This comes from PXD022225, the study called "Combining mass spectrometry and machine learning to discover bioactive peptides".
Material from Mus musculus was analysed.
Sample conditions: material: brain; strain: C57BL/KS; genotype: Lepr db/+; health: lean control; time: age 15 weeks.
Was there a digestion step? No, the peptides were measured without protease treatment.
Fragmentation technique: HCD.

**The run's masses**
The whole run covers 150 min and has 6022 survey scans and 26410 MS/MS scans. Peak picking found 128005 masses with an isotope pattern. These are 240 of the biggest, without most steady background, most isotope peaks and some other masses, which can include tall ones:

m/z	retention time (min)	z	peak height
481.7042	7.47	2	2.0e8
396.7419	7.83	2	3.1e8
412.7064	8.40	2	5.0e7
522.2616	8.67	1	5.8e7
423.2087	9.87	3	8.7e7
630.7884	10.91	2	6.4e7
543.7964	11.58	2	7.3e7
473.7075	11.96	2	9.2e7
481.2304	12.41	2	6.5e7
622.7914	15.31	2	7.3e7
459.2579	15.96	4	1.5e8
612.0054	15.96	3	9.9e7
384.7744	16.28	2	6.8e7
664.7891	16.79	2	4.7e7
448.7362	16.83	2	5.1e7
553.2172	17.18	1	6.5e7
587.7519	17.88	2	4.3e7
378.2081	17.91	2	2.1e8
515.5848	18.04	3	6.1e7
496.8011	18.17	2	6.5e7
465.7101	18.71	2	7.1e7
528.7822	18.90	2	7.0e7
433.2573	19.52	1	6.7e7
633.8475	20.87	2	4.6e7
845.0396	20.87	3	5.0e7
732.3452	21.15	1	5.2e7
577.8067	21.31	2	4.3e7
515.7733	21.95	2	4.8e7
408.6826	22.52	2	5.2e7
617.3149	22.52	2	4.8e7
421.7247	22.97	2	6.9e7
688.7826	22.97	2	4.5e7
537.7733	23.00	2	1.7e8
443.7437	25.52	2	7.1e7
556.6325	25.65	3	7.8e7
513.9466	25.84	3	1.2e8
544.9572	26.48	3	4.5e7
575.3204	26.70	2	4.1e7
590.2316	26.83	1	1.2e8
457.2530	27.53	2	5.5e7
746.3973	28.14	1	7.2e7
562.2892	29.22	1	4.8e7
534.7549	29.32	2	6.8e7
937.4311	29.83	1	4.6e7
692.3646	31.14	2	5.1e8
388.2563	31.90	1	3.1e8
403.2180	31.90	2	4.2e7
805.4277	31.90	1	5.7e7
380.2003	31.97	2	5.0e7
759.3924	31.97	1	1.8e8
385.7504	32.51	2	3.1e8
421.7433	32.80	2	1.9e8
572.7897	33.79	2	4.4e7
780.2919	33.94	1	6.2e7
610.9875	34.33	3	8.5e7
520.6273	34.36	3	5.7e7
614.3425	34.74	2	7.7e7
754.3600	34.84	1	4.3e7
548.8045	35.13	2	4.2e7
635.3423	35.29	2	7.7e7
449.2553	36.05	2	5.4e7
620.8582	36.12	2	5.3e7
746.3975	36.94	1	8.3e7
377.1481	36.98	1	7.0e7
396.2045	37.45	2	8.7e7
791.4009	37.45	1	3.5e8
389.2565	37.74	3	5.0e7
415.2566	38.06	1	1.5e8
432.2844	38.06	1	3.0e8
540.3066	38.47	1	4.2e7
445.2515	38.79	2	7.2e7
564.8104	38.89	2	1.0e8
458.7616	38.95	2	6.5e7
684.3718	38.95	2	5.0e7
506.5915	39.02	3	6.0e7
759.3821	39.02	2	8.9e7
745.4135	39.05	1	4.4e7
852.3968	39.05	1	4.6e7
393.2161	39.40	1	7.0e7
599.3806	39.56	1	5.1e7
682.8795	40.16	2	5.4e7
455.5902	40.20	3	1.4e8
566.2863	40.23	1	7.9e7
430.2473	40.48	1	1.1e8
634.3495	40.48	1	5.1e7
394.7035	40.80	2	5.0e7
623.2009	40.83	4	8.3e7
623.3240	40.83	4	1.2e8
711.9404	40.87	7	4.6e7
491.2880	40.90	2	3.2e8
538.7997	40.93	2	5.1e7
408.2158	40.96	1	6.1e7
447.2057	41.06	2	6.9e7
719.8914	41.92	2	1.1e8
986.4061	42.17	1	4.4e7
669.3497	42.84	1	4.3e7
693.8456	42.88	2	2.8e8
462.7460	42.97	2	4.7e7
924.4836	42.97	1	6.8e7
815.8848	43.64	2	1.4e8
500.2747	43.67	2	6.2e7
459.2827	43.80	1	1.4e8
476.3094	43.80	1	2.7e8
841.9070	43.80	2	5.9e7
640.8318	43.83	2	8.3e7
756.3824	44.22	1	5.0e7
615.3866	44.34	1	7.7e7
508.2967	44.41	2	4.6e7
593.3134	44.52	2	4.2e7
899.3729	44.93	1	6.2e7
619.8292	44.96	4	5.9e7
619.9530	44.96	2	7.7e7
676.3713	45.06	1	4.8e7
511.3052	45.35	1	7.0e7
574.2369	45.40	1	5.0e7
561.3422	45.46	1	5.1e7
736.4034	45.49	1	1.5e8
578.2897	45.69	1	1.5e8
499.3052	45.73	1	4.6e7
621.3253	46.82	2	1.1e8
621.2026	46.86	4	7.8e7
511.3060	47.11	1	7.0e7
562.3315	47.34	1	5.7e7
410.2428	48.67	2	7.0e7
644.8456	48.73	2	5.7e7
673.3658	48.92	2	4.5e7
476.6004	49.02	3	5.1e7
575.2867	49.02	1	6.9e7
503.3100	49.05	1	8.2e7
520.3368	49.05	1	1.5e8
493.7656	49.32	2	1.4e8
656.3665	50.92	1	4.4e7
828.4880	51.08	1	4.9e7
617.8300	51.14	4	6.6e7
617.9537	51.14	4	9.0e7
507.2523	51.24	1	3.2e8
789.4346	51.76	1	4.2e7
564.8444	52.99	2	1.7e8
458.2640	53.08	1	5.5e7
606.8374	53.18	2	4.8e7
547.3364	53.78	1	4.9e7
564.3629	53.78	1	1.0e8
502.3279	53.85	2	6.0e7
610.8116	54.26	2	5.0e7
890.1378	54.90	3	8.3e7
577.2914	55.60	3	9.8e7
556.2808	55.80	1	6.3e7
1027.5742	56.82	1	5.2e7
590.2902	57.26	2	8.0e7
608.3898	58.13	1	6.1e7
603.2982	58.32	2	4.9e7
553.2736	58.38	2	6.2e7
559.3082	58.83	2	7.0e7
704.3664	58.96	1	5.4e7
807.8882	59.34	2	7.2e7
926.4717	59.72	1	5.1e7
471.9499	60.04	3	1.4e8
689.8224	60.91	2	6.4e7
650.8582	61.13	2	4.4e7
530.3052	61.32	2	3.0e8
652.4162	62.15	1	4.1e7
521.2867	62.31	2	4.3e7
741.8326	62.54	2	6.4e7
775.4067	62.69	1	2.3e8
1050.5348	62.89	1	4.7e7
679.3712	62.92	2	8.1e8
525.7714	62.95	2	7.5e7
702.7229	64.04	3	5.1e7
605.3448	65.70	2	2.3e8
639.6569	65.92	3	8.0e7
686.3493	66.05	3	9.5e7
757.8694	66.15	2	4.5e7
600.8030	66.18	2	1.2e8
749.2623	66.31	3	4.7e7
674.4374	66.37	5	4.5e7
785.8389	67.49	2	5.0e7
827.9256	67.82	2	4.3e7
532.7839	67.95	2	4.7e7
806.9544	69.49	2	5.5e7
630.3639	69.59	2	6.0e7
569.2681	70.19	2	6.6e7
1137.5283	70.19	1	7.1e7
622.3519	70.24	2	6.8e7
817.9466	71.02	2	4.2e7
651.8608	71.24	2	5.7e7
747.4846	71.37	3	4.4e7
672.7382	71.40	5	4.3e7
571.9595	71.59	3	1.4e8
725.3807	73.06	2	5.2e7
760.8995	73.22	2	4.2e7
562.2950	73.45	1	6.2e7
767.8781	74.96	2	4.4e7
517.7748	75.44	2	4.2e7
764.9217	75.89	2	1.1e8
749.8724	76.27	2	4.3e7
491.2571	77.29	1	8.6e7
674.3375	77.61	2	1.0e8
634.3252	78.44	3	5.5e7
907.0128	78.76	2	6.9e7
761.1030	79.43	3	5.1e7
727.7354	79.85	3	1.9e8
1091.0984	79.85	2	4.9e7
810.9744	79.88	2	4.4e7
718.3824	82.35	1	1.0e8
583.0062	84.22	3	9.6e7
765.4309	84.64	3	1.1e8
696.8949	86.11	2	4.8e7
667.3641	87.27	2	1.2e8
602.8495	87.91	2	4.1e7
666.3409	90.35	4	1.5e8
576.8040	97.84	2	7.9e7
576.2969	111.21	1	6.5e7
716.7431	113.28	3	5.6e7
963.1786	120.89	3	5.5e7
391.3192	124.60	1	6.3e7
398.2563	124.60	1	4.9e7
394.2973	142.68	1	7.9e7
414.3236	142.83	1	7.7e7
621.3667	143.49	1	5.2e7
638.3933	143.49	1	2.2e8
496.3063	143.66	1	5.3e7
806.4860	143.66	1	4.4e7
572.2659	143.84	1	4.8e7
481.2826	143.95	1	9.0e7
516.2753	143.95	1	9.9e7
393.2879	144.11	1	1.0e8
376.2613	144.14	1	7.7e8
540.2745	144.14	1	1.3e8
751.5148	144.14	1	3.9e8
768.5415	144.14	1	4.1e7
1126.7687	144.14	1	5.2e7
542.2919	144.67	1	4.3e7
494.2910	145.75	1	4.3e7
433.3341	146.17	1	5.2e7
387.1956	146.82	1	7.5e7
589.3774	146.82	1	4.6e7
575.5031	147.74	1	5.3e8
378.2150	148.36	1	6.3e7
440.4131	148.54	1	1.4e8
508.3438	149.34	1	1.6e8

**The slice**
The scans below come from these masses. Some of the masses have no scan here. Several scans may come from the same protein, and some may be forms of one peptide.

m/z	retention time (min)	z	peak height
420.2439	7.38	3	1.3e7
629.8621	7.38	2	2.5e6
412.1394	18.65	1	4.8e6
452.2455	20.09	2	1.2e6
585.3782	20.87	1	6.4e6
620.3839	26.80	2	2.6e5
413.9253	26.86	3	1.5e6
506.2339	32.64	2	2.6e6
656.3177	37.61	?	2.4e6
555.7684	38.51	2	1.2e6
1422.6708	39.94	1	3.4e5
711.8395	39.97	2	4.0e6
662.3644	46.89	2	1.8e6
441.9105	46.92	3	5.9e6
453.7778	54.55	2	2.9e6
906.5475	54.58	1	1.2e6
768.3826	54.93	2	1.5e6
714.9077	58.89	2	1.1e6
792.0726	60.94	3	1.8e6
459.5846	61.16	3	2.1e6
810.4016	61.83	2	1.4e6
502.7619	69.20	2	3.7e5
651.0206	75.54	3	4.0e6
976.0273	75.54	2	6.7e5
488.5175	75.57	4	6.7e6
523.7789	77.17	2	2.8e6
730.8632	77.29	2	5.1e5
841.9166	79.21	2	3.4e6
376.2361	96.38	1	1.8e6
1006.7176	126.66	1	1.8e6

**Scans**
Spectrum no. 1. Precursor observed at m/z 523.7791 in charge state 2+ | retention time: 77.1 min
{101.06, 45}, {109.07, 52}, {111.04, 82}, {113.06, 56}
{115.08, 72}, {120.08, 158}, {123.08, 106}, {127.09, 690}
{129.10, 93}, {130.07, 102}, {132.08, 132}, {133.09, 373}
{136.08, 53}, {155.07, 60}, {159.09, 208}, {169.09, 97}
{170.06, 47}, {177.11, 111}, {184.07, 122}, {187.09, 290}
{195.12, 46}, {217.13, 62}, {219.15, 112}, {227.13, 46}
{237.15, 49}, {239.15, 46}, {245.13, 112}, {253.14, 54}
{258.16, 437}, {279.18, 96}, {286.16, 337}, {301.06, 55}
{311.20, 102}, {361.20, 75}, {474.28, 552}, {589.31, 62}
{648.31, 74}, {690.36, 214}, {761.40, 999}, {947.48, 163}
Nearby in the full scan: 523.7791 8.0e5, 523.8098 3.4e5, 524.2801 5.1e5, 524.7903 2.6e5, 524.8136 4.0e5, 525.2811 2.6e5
Leading candidate: VWATDWRL, near certain
Peak assignments:
{101.06, 45} "?", {109.07, 52} "?", {111.04, 82} "?", {113.06, 56} "?"
{115.08, 72} "?", {120.08, 158} "?", {123.08, 106} "?", {127.09, 690} "?"
{129.10, 93} "?", {130.07, 102} "?", {132.08, 132} "?", {133.09, 373} "?"
{136.08, 53} "?", {155.07, 60} "?", {159.09, 208} "immonium W", {169.09, 97} "?"
{170.06, 47} "?", {177.11, 111} "?", {184.07, 122} "?", {187.09, 290} "?"
{195.12, 46} "?", {217.13, 62} "?", {219.15, 112} "?", {227.13, 46} "?"
{237.15, 49} "?", {239.15, 46} "?", {245.13, 112} "?", {253.14, 54} "?"
{258.16, 437} "a2", {279.18, 96} "?", {286.16, 337} "b2", {301.06, 55} "?"
{311.20, 102} "?", {361.20, 75} "?", {474.28, 552} "y3", {589.31, 62} "y4"
{648.31, 74} "?", {690.36, 214} "y5", {761.40, 999} "y6", {947.48, 163} "y7"

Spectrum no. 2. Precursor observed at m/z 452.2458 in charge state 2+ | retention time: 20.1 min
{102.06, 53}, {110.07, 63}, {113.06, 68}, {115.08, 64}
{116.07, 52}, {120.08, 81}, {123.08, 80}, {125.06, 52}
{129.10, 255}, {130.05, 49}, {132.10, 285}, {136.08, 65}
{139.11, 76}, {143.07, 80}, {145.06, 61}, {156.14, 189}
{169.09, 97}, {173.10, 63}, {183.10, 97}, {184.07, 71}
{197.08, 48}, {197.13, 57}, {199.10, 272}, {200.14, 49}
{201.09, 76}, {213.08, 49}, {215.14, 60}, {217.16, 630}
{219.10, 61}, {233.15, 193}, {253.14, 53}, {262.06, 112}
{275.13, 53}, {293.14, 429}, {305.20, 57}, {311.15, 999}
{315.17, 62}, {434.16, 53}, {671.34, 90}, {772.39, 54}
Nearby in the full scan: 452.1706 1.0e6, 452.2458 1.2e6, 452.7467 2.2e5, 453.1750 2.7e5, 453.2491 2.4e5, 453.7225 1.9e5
Leading candidate: AKDVGAETL, likely / LSNVQETL, long shot
Peak assignments for the first candidate:
{102.06, 53} "immonium E", {110.07, 63} "?", {113.06, 68} "?", {115.08, 64} "?"
{116.07, 52} "?", {120.08, 81} "?", {123.08, 80} "?", {125.06, 52} "?"
{129.10, 255} "?", {130.05, 49} "?", {132.10, 285} "y1", {136.08, 65} "?"
{139.11, 76} "?", {143.07, 80} "?", {145.06, 61} "?", {156.14, 189} "?"
{169.09, 97} "?", {173.10, 63} "?", {183.10, 97} "?", {184.07, 71} "?"
{197.08, 48} "?", {197.13, 57} "?", {199.10, 272} "?", {200.14, 49} "b2"
{201.09, 76} "?", {213.08, 49} "?", {215.14, 60} "y2-H2O", {217.16, 630} "?"
{219.10, 61} "?", {233.15, 193} "y2", {253.14, 53} "?", {262.06, 112} "?"
{275.13, 53} "?", {293.14, 429} "?", {305.20, 57} "?", {311.15, 999} "?"
{315.17, 62} "b3", {434.16, 53} "?", {671.34, 90} "b7", {772.39, 54} "b8"

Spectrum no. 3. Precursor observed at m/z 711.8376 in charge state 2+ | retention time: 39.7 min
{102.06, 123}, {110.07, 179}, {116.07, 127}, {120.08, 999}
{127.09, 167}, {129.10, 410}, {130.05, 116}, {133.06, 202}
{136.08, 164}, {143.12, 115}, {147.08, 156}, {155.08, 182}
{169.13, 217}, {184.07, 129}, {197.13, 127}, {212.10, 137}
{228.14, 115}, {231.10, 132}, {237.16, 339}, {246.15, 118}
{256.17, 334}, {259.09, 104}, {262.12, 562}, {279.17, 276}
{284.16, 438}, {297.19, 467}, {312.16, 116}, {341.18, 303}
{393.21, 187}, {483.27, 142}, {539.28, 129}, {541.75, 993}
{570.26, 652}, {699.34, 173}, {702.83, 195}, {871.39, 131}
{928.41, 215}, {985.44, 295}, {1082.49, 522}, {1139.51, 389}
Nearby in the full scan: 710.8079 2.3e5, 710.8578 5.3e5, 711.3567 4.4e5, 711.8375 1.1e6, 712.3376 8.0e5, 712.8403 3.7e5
Leading candidate: [Acetyl]-AGLGPGGGDSEGGPRP, near certain
Peak assignments:
{102.06, 123} "immonium E", {110.07, 179} "?", {116.07, 127} "y1", {120.08, 999} "?"
{127.09, 167} "GP-CO internal", {129.10, 410} "?", {130.05, 116} "?", {133.06, 202} "?"
{136.08, 164} "?", {143.12, 115} "?", {147.08, 156} "?", {155.08, 182} "GP internal"
{169.13, 217} "?", {184.07, 129} "?", {197.13, 127} "?", {212.10, 137} "GPG internal"
{228.14, 115} "GLG internal", {231.10, 132} "?", {237.16, 339} "?", {246.15, 118} "?"
{256.17, 334} "a3", {259.09, 104} "?", {262.12, 562} "?", {279.17, 276} "?"
{284.16, 438} "b3", {297.19, 467} "?", {312.16, 116} "?", {341.18, 303} "b4"
{393.21, 187} "?", {483.27, 142} "y5", {539.28, 129} "?", {541.75, 993} "y12²⁺"
{570.26, 652} "y13²⁺", {699.34, 173} "y7", {702.83, 195} "precursor-H2O²⁺", {871.39, 131} "y9"
{928.41, 215} "y10", {985.44, 295} "y11", {1082.49, 522} "y12", {1139.51, 389} "y13"

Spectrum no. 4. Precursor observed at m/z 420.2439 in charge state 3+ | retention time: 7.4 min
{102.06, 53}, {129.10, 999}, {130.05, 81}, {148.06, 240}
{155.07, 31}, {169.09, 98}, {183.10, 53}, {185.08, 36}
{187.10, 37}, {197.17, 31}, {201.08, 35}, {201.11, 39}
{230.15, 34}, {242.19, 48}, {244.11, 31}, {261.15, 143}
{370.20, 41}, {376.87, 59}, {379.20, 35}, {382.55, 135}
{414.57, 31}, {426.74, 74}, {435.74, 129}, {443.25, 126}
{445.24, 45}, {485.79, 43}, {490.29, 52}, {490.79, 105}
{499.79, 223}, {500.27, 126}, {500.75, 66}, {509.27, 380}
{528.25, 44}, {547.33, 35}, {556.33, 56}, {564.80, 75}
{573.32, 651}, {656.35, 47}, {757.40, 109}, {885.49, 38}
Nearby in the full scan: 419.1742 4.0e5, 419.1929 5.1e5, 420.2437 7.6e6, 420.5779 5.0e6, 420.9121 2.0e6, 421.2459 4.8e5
Leading candidate: IKQQRDTKLE, near certain
Peak assignments:
{102.06, 53} "immonium E", {129.10, 999} "?", {130.05, 81} "y1-H2O", {148.06, 240} "y1"
{155.07, 31} "?", {169.09, 98} "?", {183.10, 53} "?", {185.08, 36} "?"
{187.10, 37} "?", {197.17, 31} "?", {201.08, 35} "?", {201.11, 39} "?"
{230.15, 34} "TK internal", {242.19, 48} "b2", {244.11, 31} "?", {261.15, 143} "y2"
{370.20, 41} "?", {376.87, 59} "?", {379.20, 35} "?", {382.55, 135} "y9³⁺"
{414.57, 31} "precursor-NH3³⁺", {426.74, 74} "b7-H2O²⁺", {435.74, 129} "b7²⁺", {443.25, 126} "?"
{445.24, 45} "y7²⁺", {485.79, 43} "?", {490.29, 52} "y4", {490.79, 105} "b8-H2O²⁺"
{499.79, 223} "b8²⁺", {500.27, 126} "y8-H2O²⁺", {500.75, 66} "y8-NH3²⁺", {509.27, 380} "y8²⁺"
{528.25, 44} "QQRD internal", {547.33, 35} "b9-H2O²⁺", {556.33, 56} "b9²⁺", {564.80, 75} "y9-NH3²⁺"
{573.32, 651} "y9²⁺", {656.35, 47} "?", {757.40, 109} "?", {885.49, 38} "?"

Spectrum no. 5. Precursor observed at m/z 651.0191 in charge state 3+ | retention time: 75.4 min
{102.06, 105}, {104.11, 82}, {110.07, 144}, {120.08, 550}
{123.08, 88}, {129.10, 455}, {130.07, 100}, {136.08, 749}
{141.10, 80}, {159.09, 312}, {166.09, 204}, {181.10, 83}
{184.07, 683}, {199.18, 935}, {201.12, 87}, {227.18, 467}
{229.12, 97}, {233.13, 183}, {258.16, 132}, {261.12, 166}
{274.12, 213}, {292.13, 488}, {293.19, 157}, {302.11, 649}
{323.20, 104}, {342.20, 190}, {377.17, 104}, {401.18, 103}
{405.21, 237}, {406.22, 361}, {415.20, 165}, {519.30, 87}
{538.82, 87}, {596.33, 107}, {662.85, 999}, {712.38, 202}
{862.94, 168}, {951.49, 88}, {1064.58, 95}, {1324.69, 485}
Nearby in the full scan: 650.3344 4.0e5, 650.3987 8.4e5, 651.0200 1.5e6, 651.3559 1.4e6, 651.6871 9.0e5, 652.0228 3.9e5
Leading candidate: ILDWVPYINGKFKKDD, very likely
Peak assignments:
{102.06, 105} "?", {104.11, 82} "?", {110.07, 144} "?", {120.08, 550} "immonium F"
{123.08, 88} "?", {129.10, 455} "?", {130.07, 100} "?", {136.08, 749} "immonium Y"
{141.10, 80} "?", {159.09, 312} "immonium W", {166.09, 204} "?", {181.10, 83} "?"
{184.07, 683} "?", {199.18, 935} "a2", {201.12, 87} "LD-CO internal", {227.18, 467} "b2"
{229.12, 97} "LD internal", {233.13, 183} "PY-CO internal", {258.16, 132} "?", {261.12, 166} "PY internal"
{274.12, 213} "DW-CO internal", {292.13, 488} "?", {293.19, 157} "?", {302.11, 649} "DW internal"
{323.20, 104} "?", {342.20, 190} "b3", {377.17, 104} "y3", {401.18, 103} "DWV internal"
{405.21, 237} "?", {406.22, 361} "?", {415.20, 165} "LDW internal", {519.30, 87} "?"
{538.82, 87} "?", {596.33, 107} "?", {662.85, 999} "y11²⁺", {712.38, 202} "y12²⁺"
{862.94, 168} "y14²⁺", {951.49, 88} "y8", {1064.58, 95} "y9", {1324.69, 485} "y11"

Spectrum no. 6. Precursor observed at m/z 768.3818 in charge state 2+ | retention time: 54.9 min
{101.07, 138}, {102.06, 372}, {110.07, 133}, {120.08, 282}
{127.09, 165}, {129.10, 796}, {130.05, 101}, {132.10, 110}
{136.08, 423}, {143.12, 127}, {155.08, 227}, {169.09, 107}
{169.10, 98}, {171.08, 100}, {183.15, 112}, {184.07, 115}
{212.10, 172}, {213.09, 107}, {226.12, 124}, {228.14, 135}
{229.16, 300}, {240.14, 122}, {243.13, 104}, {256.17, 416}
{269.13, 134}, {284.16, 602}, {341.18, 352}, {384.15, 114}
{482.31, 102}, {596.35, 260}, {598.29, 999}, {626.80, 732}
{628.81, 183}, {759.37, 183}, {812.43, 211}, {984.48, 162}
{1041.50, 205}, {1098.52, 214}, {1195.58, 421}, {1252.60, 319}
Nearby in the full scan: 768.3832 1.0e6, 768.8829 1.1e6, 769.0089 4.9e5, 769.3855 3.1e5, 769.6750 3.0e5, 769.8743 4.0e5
Relative to scan 3, this peptide measures about 113.09 Da heavier. Shared peaks include that scan's b3 and b4. Moved by the same mass: that scan's y1 to 229.16 (y2 here), y5 to 596.35 (y6 here), y7 to 812.43 (y8 here), y9 to 984.48 (y10 here), y10 to 1041.50 (y11 here).
Leading candidate: [Acetyl]-AGLGPGGGDSEGGPRPL, near certain
Peak assignments:
{101.07, 138} "?", {102.06, 372} "immonium E", {110.07, 133} "?", {120.08, 282} "?"
{127.09, 165} "GP-CO internal", {129.10, 796} "?", {130.05, 101} "?", {132.10, 110} "y1"
{136.08, 423} "?", {143.12, 127} "?", {155.08, 227} "GP internal", {169.09, 107} "?"
{169.10, 98} "?", {171.08, 100} "b2", {183.15, 112} "?", {184.07, 115} "?"
{212.10, 172} "GPG internal", {213.09, 107} "?", {226.12, 124} "?", {228.14, 135} "GLG internal"
{229.16, 300} "y2", {240.14, 122} "?", {243.13, 104} "?", {256.17, 416} "a3"
{269.13, 134} "GPGG internal", {284.16, 602} "b3", {341.18, 352} "b4", {384.15, 114} "PGGGD internal"
{482.31, 102} "y4", {596.35, 260} "y6", {598.29, 999} "y13²⁺", {626.80, 732} "y14²⁺"
{628.81, 183} "?", {759.37, 183} "precursor-H2O²⁺", {812.43, 211} "y8", {984.48, 162} "y10"
{1041.50, 205} "y11", {1098.52, 214} "y12", {1195.58, 421} "y13", {1252.60, 319} "y14"

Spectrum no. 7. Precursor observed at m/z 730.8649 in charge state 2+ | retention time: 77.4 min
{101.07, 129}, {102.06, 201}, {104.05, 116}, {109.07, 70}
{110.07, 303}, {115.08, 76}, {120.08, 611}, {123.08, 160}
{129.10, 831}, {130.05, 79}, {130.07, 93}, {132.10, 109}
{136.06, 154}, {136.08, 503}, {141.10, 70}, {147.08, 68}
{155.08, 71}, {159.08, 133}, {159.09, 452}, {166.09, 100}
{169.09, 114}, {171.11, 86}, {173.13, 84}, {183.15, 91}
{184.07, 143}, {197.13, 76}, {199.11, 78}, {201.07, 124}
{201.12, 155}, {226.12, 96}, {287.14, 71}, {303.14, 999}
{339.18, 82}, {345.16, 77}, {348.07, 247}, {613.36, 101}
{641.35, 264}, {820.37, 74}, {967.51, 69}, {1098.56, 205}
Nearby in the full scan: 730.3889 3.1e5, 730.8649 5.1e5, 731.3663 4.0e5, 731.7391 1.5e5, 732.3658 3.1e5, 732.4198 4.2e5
Leading candidate: ARNWIPTAGMWGT, very likely
Peak assignments:
{101.07, 129} "?", {102.06, 201} "y1-H2O", {104.05, 116} "immonium M", {109.07, 70} "?"
{110.07, 303} "?", {115.08, 76} "?", {120.08, 611} "?", {123.08, 160} "?"
{129.10, 831} "?", {130.05, 79} "?", {130.07, 93} "?", {132.10, 109} "?"
{136.06, 154} "?", {136.08, 503} "?", {141.10, 70} "?", {147.08, 68} "?"
{155.08, 71} "?", {159.08, 133} "y2-H2O", {159.09, 452} "immonium W", {166.09, 100} "?"
{169.09, 114} "?", {171.11, 86} "?", {173.13, 84} "?", {183.15, 91} "?"
{184.07, 143} "?", {197.13, 76} "?", {199.11, 78} "?", {201.07, 124} "?"
{201.12, 155} "?", {226.12, 96} "?", {287.14, 71} "?", {303.14, 999} "?"
{339.18, 82} "?", {345.16, 77} "y3-H2O", {348.07, 247} "?", {613.36, 101} "a5"
{641.35, 264} "b5", {820.37, 74} "y8", {967.51, 69} "b9", {1098.56, 205} "b10"

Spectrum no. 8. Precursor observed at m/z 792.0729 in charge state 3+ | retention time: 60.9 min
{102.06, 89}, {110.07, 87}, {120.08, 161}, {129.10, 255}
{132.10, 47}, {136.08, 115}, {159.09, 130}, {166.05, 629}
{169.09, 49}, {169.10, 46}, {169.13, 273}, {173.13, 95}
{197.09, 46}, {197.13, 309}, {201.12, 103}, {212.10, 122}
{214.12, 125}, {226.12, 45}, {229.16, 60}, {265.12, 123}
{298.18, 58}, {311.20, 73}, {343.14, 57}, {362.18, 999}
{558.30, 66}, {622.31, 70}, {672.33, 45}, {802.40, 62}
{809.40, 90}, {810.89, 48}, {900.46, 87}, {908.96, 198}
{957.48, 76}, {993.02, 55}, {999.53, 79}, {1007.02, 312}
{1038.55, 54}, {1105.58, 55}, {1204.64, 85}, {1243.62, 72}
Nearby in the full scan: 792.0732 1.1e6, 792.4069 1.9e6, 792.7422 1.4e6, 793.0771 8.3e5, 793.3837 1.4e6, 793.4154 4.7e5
Leading candidate: VNPDFVHPDARSPTSPVPVPVM[Oxidation], very likely
Peak assignments:
{102.06, 89} "y1-CH4SO", {110.07, 87} "immonium H", {120.08, 161} "immonium F", {129.10, 255} "?"
{132.10, 47} "?", {136.08, 115} "?", {159.09, 130} "?", {166.05, 629} "y1"
{169.09, 49} "?", {169.10, 46} "?", {169.13, 273} "PV-CO internal", {173.13, 95} "?"
{197.09, 46} "b2-NH3", {197.13, 309} "PV internal", {201.12, 103} "y2-CH4SO", {212.10, 122} "NP internal"
{214.12, 125} "b2", {226.12, 45} "?", {229.16, 60} "?", {265.12, 123} "y2"
{298.18, 58} "y3-CH4SO", {311.20, 73} "?", {343.14, 57} "?", {362.18, 999} "y3"
{558.30, 66} "y5", {622.31, 70} "?", {672.33, 45} "b6", {802.40, 62} "?"
{809.40, 90} "b7", {810.89, 48} "b15²⁺", {900.46, 87} "?", {908.96, 198} "b17²⁺"
{957.48, 76} "b18²⁺", {993.02, 55} "?", {999.53, 79} "?", {1007.02, 312} "b19²⁺"
{1038.55, 54} "?", {1105.58, 55} "?", {1204.64, 85} "?", {1243.62, 72} "?"

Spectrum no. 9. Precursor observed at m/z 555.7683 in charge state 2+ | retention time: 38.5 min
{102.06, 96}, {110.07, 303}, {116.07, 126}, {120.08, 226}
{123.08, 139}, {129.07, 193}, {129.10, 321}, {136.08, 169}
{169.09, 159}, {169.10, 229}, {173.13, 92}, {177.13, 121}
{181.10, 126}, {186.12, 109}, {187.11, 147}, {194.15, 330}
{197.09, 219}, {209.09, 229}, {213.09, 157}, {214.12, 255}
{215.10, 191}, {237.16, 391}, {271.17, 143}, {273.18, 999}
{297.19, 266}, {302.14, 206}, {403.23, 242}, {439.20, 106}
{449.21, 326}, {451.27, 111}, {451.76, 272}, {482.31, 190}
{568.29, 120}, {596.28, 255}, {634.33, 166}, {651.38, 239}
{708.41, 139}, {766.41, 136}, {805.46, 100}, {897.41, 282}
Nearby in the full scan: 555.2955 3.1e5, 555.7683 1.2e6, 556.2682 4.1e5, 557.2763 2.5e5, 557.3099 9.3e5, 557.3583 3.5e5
Leading candidate: VNPDFVHPDA, very likely
Peak assignments:
{102.06, 96} "?", {110.07, 303} "immonium H", {116.07, 126} "?", {120.08, 226} "immonium F"
{123.08, 139} "?", {129.07, 193} "?", {129.10, 321} "?", {136.08, 169} "?"
{169.09, 159} "?", {169.10, 229} "?", {173.13, 92} "?", {177.13, 121} "?"
{181.10, 126} "?", {186.12, 109} "a2", {187.11, 147} "?", {194.15, 330} "?"
{197.09, 219} "b2-NH3", {209.09, 229} "?", {213.09, 157} "?", {214.12, 255} "b2"
{215.10, 191} "?", {237.16, 391} "?", {271.17, 143} "?", {273.18, 999} "?"
{297.19, 266} "?", {302.14, 206} "y3", {403.23, 242} "?", {439.20, 106} "y4"
{449.21, 326} "y8²⁺", {451.27, 111} "?", {451.76, 272} "?", {482.31, 190} "?"
{568.29, 120} "?", {596.28, 255} "PDFVH internal", {634.33, 166} "?", {651.38, 239} "?"
{708.41, 139} "?", {766.41, 136} "?", {805.46, 100} "?", {897.41, 282} "y8"

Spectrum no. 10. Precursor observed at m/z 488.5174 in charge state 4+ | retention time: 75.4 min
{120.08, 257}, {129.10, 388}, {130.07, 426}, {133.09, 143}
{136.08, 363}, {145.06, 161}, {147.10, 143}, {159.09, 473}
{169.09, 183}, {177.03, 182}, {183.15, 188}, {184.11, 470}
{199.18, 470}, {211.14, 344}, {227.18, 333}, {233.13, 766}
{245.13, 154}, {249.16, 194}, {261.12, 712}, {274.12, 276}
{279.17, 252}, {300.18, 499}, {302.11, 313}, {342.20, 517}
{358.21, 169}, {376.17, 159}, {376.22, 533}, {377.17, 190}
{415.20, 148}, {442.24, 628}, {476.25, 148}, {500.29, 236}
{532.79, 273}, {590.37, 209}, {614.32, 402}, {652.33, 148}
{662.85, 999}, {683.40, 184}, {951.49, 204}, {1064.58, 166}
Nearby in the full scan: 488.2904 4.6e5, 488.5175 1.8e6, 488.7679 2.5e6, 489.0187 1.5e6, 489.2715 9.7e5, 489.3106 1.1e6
The same neutral mass as scan 5, in a different charge state and at about the same time. Shared peaks include that scan's b2, b3, y3, y8, y9 and y11²⁺.
Leading candidate: ILDWVPYINGKFKKDD, near certain
Peak assignments:
{120.08, 257} "immonium F", {129.10, 388} "?", {130.07, 426} "?", {133.09, 143} "?"
{136.08, 363} "immonium Y", {145.06, 161} "?", {147.10, 143} "?", {159.09, 473} "immonium W"
{169.09, 183} "?", {177.03, 182} "?", {183.15, 188} "?", {184.11, 470} "?"
{199.18, 470} "a2", {211.14, 344} "?", {227.18, 333} "b2", {233.13, 766} "PY-CO internal"
{245.13, 154} "?", {249.16, 194} "?", {261.12, 712} "PY internal", {274.12, 276} "DW-CO internal"
{279.17, 252} "?", {300.18, 499} "?", {302.11, 313} "DW internal", {342.20, 517} "b3"
{358.21, 169} "?", {376.17, 159} "?", {376.22, 533} "?", {377.17, 190} "y3"
{415.20, 148} "LDW internal", {442.24, 628} "y11³⁺", {476.25, 148} "y8²⁺", {500.29, 236} "?"
{532.79, 273} "y9²⁺", {590.37, 209} "?", {614.32, 402} "y10²⁺", {652.33, 148} "y5"
{662.85, 999} "y11²⁺", {683.40, 184} "?", {951.49, 204} "y8", {1064.58, 166} "y9"

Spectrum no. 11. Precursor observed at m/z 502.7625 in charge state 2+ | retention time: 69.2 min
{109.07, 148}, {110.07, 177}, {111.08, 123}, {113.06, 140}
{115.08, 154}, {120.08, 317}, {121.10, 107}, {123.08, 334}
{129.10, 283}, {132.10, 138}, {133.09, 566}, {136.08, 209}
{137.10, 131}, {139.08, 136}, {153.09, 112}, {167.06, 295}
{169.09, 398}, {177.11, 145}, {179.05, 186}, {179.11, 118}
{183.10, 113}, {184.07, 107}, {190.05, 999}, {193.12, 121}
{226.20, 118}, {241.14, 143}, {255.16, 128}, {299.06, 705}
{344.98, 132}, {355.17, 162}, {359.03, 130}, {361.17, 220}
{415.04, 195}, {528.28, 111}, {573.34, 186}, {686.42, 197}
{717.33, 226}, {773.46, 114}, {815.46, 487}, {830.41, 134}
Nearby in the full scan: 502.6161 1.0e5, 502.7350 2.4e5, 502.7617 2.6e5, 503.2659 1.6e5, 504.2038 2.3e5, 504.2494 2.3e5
Leading candidate: [Acetyl]-M[Oxidation]ELERIVG, very likely
Peak assignments:
{109.07, 148} "?", {110.07, 177} "?", {111.08, 123} "?", {113.06, 140} "?"
{115.08, 154} "?", {120.08, 317} "?", {121.10, 107} "?", {123.08, 334} "?"
{129.10, 283} "?", {132.10, 138} "?", {133.09, 566} "?", {136.08, 209} "?"
{137.10, 131} "?", {139.08, 136} "?", {153.09, 112} "?", {167.06, 295} "?"
{169.09, 398} "?", {177.11, 145} "?", {179.05, 186} "?", {179.11, 118} "?"
{183.10, 113} "?", {184.07, 107} "?", {190.05, 999} "b1", {193.12, 121} "?"
{226.20, 118} "?", {241.14, 143} "?", {255.16, 128} "?", {299.06, 705} "?"
{344.98, 132} "?", {355.17, 162} "?", {359.03, 130} "?", {361.17, 220} "?"
{415.04, 195} "?", {528.28, 111} "ELER internal", {573.34, 186} "y5", {686.42, 197} "y6"
{717.33, 226} "b5", {773.46, 114} "?", {815.46, 487} "y7", {830.41, 134} "b6"

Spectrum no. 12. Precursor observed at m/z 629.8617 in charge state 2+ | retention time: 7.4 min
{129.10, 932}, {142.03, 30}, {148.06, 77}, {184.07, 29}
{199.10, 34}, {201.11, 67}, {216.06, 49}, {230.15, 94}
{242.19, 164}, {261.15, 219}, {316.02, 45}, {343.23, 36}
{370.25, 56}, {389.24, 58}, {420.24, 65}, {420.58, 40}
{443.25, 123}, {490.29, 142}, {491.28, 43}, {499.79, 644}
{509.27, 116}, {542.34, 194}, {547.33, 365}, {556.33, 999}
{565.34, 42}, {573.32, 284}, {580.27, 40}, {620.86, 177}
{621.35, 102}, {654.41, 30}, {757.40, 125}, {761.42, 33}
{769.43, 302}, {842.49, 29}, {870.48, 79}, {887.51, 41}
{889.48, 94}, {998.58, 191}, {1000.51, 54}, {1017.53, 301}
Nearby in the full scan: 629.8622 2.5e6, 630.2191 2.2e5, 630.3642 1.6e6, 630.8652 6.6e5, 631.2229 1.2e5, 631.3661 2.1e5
Same neutral mass as scan 4, at another charge and at about the same time. Shared peaks include that scan's b2, b8²⁺, b9²⁺, y1, y2, y4, y8²⁺ and y9²⁺.
Leading candidate: IKQQRDTKLE, near certain
Peak assignments:
{129.10, 932} "?", {142.03, 30} "?", {148.06, 77} "y1", {184.07, 29} "?"
{199.10, 34} "?", {201.11, 67} "?", {216.06, 49} "?", {230.15, 94} "TK internal"
{242.19, 164} "b2", {261.15, 219} "y2", {316.02, 45} "?", {343.23, 36} "TKL internal"
{370.25, 56} "b3", {389.24, 58} "y3", {420.24, 65} "?", {420.58, 40} "?"
{443.25, 123} "?", {490.29, 142} "y4", {491.28, 43} "b8-NH3²⁺", {499.79, 644} "b8²⁺"
{509.27, 116} "y8²⁺", {542.34, 194} "?", {547.33, 365} "b9-H2O²⁺", {556.33, 999} "b9²⁺"
{565.34, 42} "?", {573.32, 284} "y9²⁺", {580.27, 40} "?", {620.86, 177} "precursor-H2O²⁺"
{621.35, 102} "precursor-NH3²⁺", {654.41, 30} "b5", {757.40, 125} "?", {761.42, 33} "y6"
{769.43, 302} "b6", {842.49, 29} "a7", {870.48, 79} "b7", {887.51, 41} "?"
{889.48, 94} "y7", {998.58, 191} "b8", {1000.51, 54} "y8-NH3", {1017.53, 301} "y8"

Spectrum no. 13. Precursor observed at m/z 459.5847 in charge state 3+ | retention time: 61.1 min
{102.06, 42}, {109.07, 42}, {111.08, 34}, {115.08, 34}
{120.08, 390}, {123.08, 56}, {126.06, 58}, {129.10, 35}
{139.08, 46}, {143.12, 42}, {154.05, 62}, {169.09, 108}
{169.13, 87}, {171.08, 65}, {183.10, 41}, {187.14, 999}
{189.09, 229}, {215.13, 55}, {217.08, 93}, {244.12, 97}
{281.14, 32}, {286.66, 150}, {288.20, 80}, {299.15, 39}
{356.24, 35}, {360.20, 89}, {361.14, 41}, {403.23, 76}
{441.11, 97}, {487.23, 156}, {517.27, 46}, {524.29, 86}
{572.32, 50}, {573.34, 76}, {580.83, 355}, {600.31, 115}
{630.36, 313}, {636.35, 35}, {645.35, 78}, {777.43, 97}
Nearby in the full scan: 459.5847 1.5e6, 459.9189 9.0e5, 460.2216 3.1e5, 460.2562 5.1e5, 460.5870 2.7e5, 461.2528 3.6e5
Leading candidate: SENRIFGGLDRL, near certain
Peak assignments:
{102.06, 42} "immonium E", {109.07, 42} "?", {111.08, 34} "?", {115.08, 34} "?"
{120.08, 390} "immonium F", {123.08, 56} "?", {126.06, 58} "?", {129.10, 35} "?"
{139.08, 46} "?", {143.12, 42} "?", {154.05, 62} "?", {169.09, 108} "?"
{169.13, 87} "?", {171.08, 65} "?", {183.10, 41} "?", {187.14, 999} "?"
{189.09, 229} "a2", {215.13, 55} "?", {217.08, 93} "b2", {244.12, 97} "b4²⁺"
{281.14, 32} "?", {286.66, 150} "?", {288.20, 80} "y2", {299.15, 39} "?"
{356.24, 35} "?", {360.20, 89} "?", {361.14, 41} "?", {403.23, 76} "y3"
{441.11, 97} "?", {487.23, 156} "b4", {517.27, 46} "?", {524.29, 86} "?"
{572.32, 50} "y10-NH3²⁺", {573.34, 76} "y5", {580.83, 355} "y10²⁺", {600.31, 115} "b5"
{630.36, 313} "y6", {636.35, 35} "y11-H2O²⁺", {645.35, 78} "y11²⁺", {777.43, 97} "y7"

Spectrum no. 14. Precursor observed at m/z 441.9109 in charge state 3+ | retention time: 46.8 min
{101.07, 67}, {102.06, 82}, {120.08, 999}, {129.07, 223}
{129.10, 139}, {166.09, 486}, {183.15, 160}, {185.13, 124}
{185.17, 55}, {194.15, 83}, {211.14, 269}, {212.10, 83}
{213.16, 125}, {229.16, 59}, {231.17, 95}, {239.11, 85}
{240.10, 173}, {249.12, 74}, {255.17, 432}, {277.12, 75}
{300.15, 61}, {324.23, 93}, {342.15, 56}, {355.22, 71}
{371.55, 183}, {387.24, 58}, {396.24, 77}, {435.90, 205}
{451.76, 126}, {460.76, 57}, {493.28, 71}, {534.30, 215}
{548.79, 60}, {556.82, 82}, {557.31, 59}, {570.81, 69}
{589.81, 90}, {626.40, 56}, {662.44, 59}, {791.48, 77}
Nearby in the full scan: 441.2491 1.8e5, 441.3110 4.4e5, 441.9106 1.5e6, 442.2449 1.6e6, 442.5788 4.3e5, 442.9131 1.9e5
Leading candidate: QQFEEKRLVF, very likely
Peak assignments:
{101.07, 67} "a1", {102.06, 82} "immonium E", {120.08, 999} "immonium F", {129.07, 223} "?"
{129.10, 139} "?", {166.09, 486} "y1", {183.15, 160} "?", {185.13, 124} "?"
{185.17, 55} "LV-CO internal", {194.15, 83} "?", {211.14, 269} "?", {212.10, 83} "?"
{213.16, 125} "LV internal", {229.16, 59} "?", {231.17, 95} "?", {239.11, 85} "b2-H2O"
{240.10, 173} "b2-NH3", {249.12, 74} "FE-CO internal", {255.17, 432} "?", {277.12, 75} "FE internal"
{300.15, 61} "?", {324.23, 93} "?", {342.15, 56} "?", {355.22, 71} "?"
{371.55, 183} "?", {387.24, 58} "y6-H2O²⁺", {396.24, 77} "y6²⁺", {435.90, 205} "precursor-H2O³⁺"
{451.76, 126} "y7-H2O²⁺", {460.76, 57} "y7²⁺", {493.28, 71} "?", {534.30, 215} "y8²⁺"
{548.79, 60} "?", {556.82, 82} "?", {557.31, 59} "?", {570.81, 69} "b9-H2O²⁺"
{589.81, 90} "y9-NH3²⁺", {626.40, 56} "?", {662.44, 59} "y5", {791.48, 77} "y6"

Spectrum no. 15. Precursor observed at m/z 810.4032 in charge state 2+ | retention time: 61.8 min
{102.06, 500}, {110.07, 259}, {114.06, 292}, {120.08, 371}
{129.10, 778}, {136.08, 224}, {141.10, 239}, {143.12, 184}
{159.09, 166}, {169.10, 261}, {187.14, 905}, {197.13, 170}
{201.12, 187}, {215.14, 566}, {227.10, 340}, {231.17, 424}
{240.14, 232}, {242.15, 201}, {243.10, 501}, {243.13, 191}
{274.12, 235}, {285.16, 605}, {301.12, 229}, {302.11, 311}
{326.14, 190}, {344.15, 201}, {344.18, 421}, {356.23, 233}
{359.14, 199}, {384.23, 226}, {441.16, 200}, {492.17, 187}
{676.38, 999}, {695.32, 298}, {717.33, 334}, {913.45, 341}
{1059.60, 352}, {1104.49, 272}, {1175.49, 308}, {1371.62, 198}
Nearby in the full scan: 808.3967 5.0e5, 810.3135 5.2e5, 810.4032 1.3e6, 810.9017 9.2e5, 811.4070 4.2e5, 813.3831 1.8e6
Leading candidate: [Acetyl]-AETDPKTM[Oxidation]QDITLV, very likely
Peak assignments:
{102.06, 500} "immonium E", {110.07, 259} "?", {114.06, 292} "b1", {120.08, 371} "?"
{129.10, 778} "?", {136.08, 224} "?", {141.10, 239} "?", {143.12, 184} "?"
{159.09, 166} "?", {169.10, 261} "?", {187.14, 905} "?", {197.13, 170} "?"
{201.12, 187} "?", {215.14, 566} "?", {227.10, 340} "?", {231.17, 424} "y2"
{240.14, 232} "?", {242.15, 201} "?", {243.10, 501} "b2", {243.13, 191} "?"
{274.12, 235} "?", {285.16, 605} "?", {301.12, 229} "?", {302.11, 311} "?"
{326.14, 190} "b3-H2O", {344.15, 201} "b3", {344.18, 421} "?", {356.23, 233} "?"
{359.14, 199} "?", {384.23, 226} "?", {441.16, 200} "b4-H2O", {492.17, 187} "?"
{676.38, 999} "?", {695.32, 298} "b12²⁺", {717.33, 334} "?", {913.45, 341} "?"
{1059.60, 352} "?", {1104.49, 272} "?", {1175.49, 308} "b10", {1371.62, 198} "b12-H2O"

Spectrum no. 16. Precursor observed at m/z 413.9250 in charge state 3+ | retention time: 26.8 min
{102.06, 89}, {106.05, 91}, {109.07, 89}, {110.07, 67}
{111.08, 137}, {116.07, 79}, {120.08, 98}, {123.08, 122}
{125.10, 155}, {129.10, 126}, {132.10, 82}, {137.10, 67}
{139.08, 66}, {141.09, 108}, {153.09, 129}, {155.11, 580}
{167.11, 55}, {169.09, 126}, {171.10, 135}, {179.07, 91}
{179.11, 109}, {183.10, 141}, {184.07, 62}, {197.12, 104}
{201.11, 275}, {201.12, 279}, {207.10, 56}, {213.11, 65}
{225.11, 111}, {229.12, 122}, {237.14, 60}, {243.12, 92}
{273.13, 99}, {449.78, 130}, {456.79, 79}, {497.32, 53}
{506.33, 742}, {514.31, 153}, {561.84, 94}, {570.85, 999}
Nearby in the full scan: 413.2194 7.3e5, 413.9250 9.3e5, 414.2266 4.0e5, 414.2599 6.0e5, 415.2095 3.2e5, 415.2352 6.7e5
Leading candidate: VEVKRPRGVSL, very likely
Peak assignments:
{102.06, 89} "immonium E", {106.05, 91} "?", {109.07, 89} "?", {110.07, 67} "?"
{111.08, 137} "?", {116.07, 79} "?", {120.08, 98} "?", {123.08, 122} "?"
{125.10, 155} "?", {129.10, 126} "?", {132.10, 82} "y1", {137.10, 67} "?"
{139.08, 66} "?", {141.09, 108} "?", {153.09, 129} "?", {155.11, 580} "?"
{167.11, 55} "?", {169.09, 126} "?", {171.10, 135} "?", {179.07, 91} "?"
{179.11, 109} "?", {183.10, 141} "?", {184.07, 62} "?", {197.12, 104} "?"
{201.11, 275} "?", {201.12, 279} "a2", {207.10, 56} "?", {213.11, 65} "?"
{225.11, 111} "?", {229.12, 122} "b2", {237.14, 60} "?", {243.12, 92} "?"
{273.13, 99} "?", {449.78, 130} "?", {456.79, 79} "y8²⁺", {497.32, 53} "y9-H2O²⁺"
{506.33, 742} "y9²⁺", {514.31, 153} "?", {561.84, 94} "y10-H2O²⁺", {570.85, 999} "y10²⁺"

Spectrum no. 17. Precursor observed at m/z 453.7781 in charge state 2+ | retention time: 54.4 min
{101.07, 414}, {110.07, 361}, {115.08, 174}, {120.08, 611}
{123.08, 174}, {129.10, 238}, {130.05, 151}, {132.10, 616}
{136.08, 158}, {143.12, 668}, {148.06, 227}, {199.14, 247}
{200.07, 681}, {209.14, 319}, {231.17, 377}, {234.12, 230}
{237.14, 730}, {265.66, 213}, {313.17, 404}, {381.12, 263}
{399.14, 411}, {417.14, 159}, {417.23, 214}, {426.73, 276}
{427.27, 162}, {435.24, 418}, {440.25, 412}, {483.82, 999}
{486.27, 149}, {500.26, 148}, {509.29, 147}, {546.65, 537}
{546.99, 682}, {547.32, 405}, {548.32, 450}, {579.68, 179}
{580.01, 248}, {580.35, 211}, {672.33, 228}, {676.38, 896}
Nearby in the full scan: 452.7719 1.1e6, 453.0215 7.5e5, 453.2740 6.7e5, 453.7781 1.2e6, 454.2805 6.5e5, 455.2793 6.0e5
Leading candidate: HVPTLQVL, very likely
Peak assignments:
{101.07, 414} "immonium Q", {110.07, 361} "immonium H", {115.08, 174} "?", {120.08, 611} "?"
{123.08, 174} "?", {129.10, 238} "?", {130.05, 151} "?", {132.10, 616} "y1"
{136.08, 158} "?", {143.12, 668} "?", {148.06, 227} "?", {199.14, 247} "?"
{200.07, 681} "?", {209.14, 319} "a2", {231.17, 377} "y2", {234.12, 230} "?"
{237.14, 730} "b2", {265.66, 213} "b5-H2O²⁺", {313.17, 404} "?", {381.12, 263} "?"
{399.14, 411} "?", {417.14, 159} "?", {417.23, 214} "b4-H2O", {426.73, 276} "?"
{427.27, 162} "?", {435.24, 418} "b4", {440.25, 412} "PTLQ internal", {483.82, 999} "?"
{486.27, 149} "?", {500.26, 148} "?", {509.29, 147} "?", {546.65, 537} "?"
{546.99, 682} "?", {547.32, 405} "?", {548.32, 450} "b5", {579.68, 179} "?"
{580.01, 248} "?", {580.35, 211} "?", {672.33, 228} "?", {676.38, 896} "b6"

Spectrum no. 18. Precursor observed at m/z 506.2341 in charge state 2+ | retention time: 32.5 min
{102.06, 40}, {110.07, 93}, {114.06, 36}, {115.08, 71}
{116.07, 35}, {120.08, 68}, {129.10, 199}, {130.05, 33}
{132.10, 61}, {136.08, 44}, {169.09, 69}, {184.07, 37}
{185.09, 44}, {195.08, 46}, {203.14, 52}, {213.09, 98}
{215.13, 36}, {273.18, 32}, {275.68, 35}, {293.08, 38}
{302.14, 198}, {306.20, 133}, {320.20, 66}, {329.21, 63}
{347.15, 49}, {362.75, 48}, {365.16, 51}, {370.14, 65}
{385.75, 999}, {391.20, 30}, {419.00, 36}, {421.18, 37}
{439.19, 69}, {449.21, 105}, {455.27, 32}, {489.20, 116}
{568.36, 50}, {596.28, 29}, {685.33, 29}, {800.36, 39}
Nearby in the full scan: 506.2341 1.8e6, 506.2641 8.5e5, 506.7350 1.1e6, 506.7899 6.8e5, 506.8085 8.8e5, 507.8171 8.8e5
Compared with scan 9, the neutral mass is about 99.07 Da lighter. Recurring here: that scan's y3, y4 and y8²⁺.
Leading candidate: NPDFVHPDA, near certain
Peak assignments:
{102.06, 40} "?", {110.07, 93} "immonium H", {114.06, 36} "?", {115.08, 71} "?"
{116.07, 35} "?", {120.08, 68} "immonium F", {129.10, 199} "?", {130.05, 33} "?"
{132.10, 61} "?", {136.08, 44} "?", {169.09, 69} "?", {184.07, 37} "?"
{185.09, 44} "?", {195.08, 46} "b2-NH3", {203.14, 52} "?", {213.09, 98} "?"
{215.13, 36} "?", {273.18, 32} "?", {275.68, 35} "?", {293.08, 38} "?"
{302.14, 198} "y3", {306.20, 133} "?", {320.20, 66} "?", {329.21, 63} "?"
{347.15, 49} "b6-NH3²⁺", {362.75, 48} "?", {365.16, 51} "?", {370.14, 65} "?"
{385.75, 999} "?", {391.20, 30} "?", {419.00, 36} "?", {421.18, 37} "y4-H2O"
{439.19, 69} "y4", {449.21, 105} "y8²⁺", {455.27, 32} "?", {489.20, 116} "?"
{568.36, 50} "?", {596.28, 29} "PDFVH internal", {685.33, 29} "y6", {800.36, 39} "y7"

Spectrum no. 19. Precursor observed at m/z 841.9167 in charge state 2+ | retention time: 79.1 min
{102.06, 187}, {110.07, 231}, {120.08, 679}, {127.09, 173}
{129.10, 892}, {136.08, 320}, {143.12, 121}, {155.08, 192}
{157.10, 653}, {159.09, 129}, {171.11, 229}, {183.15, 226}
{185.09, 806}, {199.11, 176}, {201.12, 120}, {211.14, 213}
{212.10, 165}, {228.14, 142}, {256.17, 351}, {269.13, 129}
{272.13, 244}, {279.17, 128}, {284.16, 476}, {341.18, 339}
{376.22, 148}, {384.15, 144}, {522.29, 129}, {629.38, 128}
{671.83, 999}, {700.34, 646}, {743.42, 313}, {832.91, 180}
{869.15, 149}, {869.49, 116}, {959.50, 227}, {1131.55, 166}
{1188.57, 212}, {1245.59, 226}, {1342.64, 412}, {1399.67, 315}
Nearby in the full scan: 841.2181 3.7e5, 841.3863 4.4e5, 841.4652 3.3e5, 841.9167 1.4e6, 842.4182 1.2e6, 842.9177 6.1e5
Against scan 6, this peptide measures about 147.07 Da heavier. Shared peaks include that scan's b3 and b4. Moved by the same mass: scan 6's y1 to 279.17 (y2 here), y2 to 376.22 (y3 here), y4 to 629.38 (y5 here), y6 to 743.42 (y7 here), y8 to 959.50 (y9 here).
Leading candidate: [Acetyl]-AGLGPGGGDSEGGPRPLF, near certain
Peak assignments:
{102.06, 187} "immonium E", {110.07, 231} "?", {120.08, 679} "immonium F", {127.09, 173} "GP-CO internal"
{129.10, 892} "?", {136.08, 320} "?", {143.12, 121} "GL-CO internal", {155.08, 192} "GP internal"
{157.10, 653} "?", {159.09, 129} "?", {171.11, 229} "GL internal", {183.15, 226} "PL-CO internal"
{185.09, 806} "?", {199.11, 176} "?", {201.12, 120} "?", {211.14, 213} "PL internal"
{212.10, 165} "GPG internal", {228.14, 142} "GLG internal", {256.17, 351} "a3", {269.13, 129} "GPGG internal"
{272.13, 244} "?", {279.17, 128} "y2", {284.16, 476} "b3", {341.18, 339} "b4"
{376.22, 148} "y3", {384.15, 144} "PGGGD internal", {522.29, 129} "?", {629.38, 128} "y5"
{671.83, 999} "y14²⁺", {700.34, 646} "y15²⁺", {743.42, 313} "y7", {832.91, 180} "precursor-H2O²⁺"
{869.15, 149} "?", {869.49, 116} "?", {959.50, 227} "y9", {1131.55, 166} "y11"
{1188.57, 212} "y12", {1245.59, 226} "y13", {1342.64, 412} "y14", {1399.67, 315} "y15"

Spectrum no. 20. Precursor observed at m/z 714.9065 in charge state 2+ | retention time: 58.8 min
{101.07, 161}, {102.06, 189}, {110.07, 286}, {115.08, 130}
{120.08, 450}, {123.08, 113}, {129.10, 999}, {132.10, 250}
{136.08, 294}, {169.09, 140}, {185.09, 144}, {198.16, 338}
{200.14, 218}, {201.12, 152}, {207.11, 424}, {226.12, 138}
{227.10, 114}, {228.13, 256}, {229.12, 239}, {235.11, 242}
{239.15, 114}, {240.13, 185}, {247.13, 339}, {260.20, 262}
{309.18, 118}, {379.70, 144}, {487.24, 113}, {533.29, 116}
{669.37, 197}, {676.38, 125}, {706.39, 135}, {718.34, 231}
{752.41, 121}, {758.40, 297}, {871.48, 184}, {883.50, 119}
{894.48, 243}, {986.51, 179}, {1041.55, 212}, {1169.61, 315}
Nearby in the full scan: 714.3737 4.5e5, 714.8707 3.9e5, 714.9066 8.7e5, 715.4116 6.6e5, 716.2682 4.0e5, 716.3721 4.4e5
Leading candidate: [Acetyl]-AALTRNPQFQKL, near certain
Peak assignments:
{101.07, 161} "immonium Q", {102.06, 189} "?", {110.07, 286} "?", {115.08, 130} "?"
{120.08, 450} "immonium F", {123.08, 113} "?", {129.10, 999} "?", {132.10, 250} "y1"
{136.08, 294} "?", {169.09, 140} "?", {185.09, 144} "b2", {198.16, 338} "?"
{200.14, 218} "?", {201.12, 152} "?", {207.11, 424} "?", {226.12, 138} "?"
{227.10, 114} "?", {228.13, 256} "?", {229.12, 239} "?", {235.11, 242} "?"
{239.15, 114} "?", {240.13, 185} "?", {247.13, 339} "?", {260.20, 262} "y2"
{309.18, 118} "?", {379.70, 144} "?", {487.24, 113} "?", {533.29, 116} "?"
{669.37, 197} "b6", {676.38, 125} "?", {706.39, 135} "precursor-NH3²⁺", {718.34, 231} "?"
{752.41, 121} "?", {758.40, 297} "?", {871.48, 184} "?", {883.50, 119} "?"
{894.48, 243} "b8", {986.51, 179} "?", {1041.55, 212} "b9", {1169.61, 315} "b10"

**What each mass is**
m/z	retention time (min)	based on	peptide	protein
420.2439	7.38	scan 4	IKQQRDTKLE	Gpi
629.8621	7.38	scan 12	IKQQRDTKLE	Gpi
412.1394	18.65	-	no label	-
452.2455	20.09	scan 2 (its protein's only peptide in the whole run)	AKDVGAETL (uncertain)	Cndp2, if the peptide is right (rests on one peptide)
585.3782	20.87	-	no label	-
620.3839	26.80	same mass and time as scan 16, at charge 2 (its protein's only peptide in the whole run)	VEVKRPRGVSL	Prkcsh (rests on one peptide)
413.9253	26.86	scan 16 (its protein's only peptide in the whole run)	VEVKRPRGVSL	Prkcsh (rests on one peptide)
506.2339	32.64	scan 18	NPDFVHPDA	Prkcg
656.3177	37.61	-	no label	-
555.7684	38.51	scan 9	VNPDFVHPDA	Prkcg
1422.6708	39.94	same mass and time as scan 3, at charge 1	[Acetyl]-AGLGPGGGDSEGGPRP	Prkcg
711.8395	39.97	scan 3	[Acetyl]-AGLGPGGGDSEGGPRP	Prkcg
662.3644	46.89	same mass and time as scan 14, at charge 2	QQFEEKRLVF	-
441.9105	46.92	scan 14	QQFEEKRLVF	-
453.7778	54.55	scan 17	HVPTLQVL	-
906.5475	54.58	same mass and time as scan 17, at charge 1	HVPTLQVL	-
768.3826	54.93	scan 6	[Acetyl]-AGLGPGGGDSEGGPRPL	Prkcg
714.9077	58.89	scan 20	[Acetyl]-AALTRNPQFQKL	Gpi
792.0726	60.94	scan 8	VNPDFVHPDARSPTSPVPVPVM[Oxidation]	Prkcg
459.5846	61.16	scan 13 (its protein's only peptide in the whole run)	SENRIFGGLDRL	Anp32b (rests on one peptide)
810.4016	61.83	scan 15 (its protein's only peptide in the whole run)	[Acetyl]-AETDPKTM[Oxidation]QDITLV	Hsbp1 (rests on one peptide)
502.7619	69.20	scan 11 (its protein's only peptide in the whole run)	[Acetyl]-M[Oxidation]ELERIVG	Cuedc2 (rests on one peptide)
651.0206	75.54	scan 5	ILDWVPYINGKFKKDD	Uqcr11
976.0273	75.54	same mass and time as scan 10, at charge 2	ILDWVPYINGKFKKDD	Uqcr11
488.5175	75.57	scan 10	ILDWVPYINGKFKKDD	Uqcr11
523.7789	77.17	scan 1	VWATDWRL	Uqcr11
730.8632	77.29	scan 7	ARNWIPTAGMWGT	Uqcr11
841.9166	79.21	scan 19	[Acetyl]-AGLGPGGGDSEGGPRPLF	Prkcg
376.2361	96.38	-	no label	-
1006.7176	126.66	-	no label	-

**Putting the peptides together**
- Scans 1, 5, 7 and 10: 3 peptides of Cytochrome b-c1 complex subunit 10 (Uqcr11, Q9CPX8). These scans cover residues 14-26 and 33-56 of its 56 residues.
- Scans 3, 6, 8, 9, 18 and 19: 6 peptides of Protein kinase C gamma type (Prkcg, P63318). These scans cover residues 2-19 and 676-697 of its 697 residues.
- Scans 4, 12 and 20: 2 peptides of Glucose-6-phosphate isomerase (Gpi, P06745). These scans cover residues 2-13 and 549-558 of its 558 residues.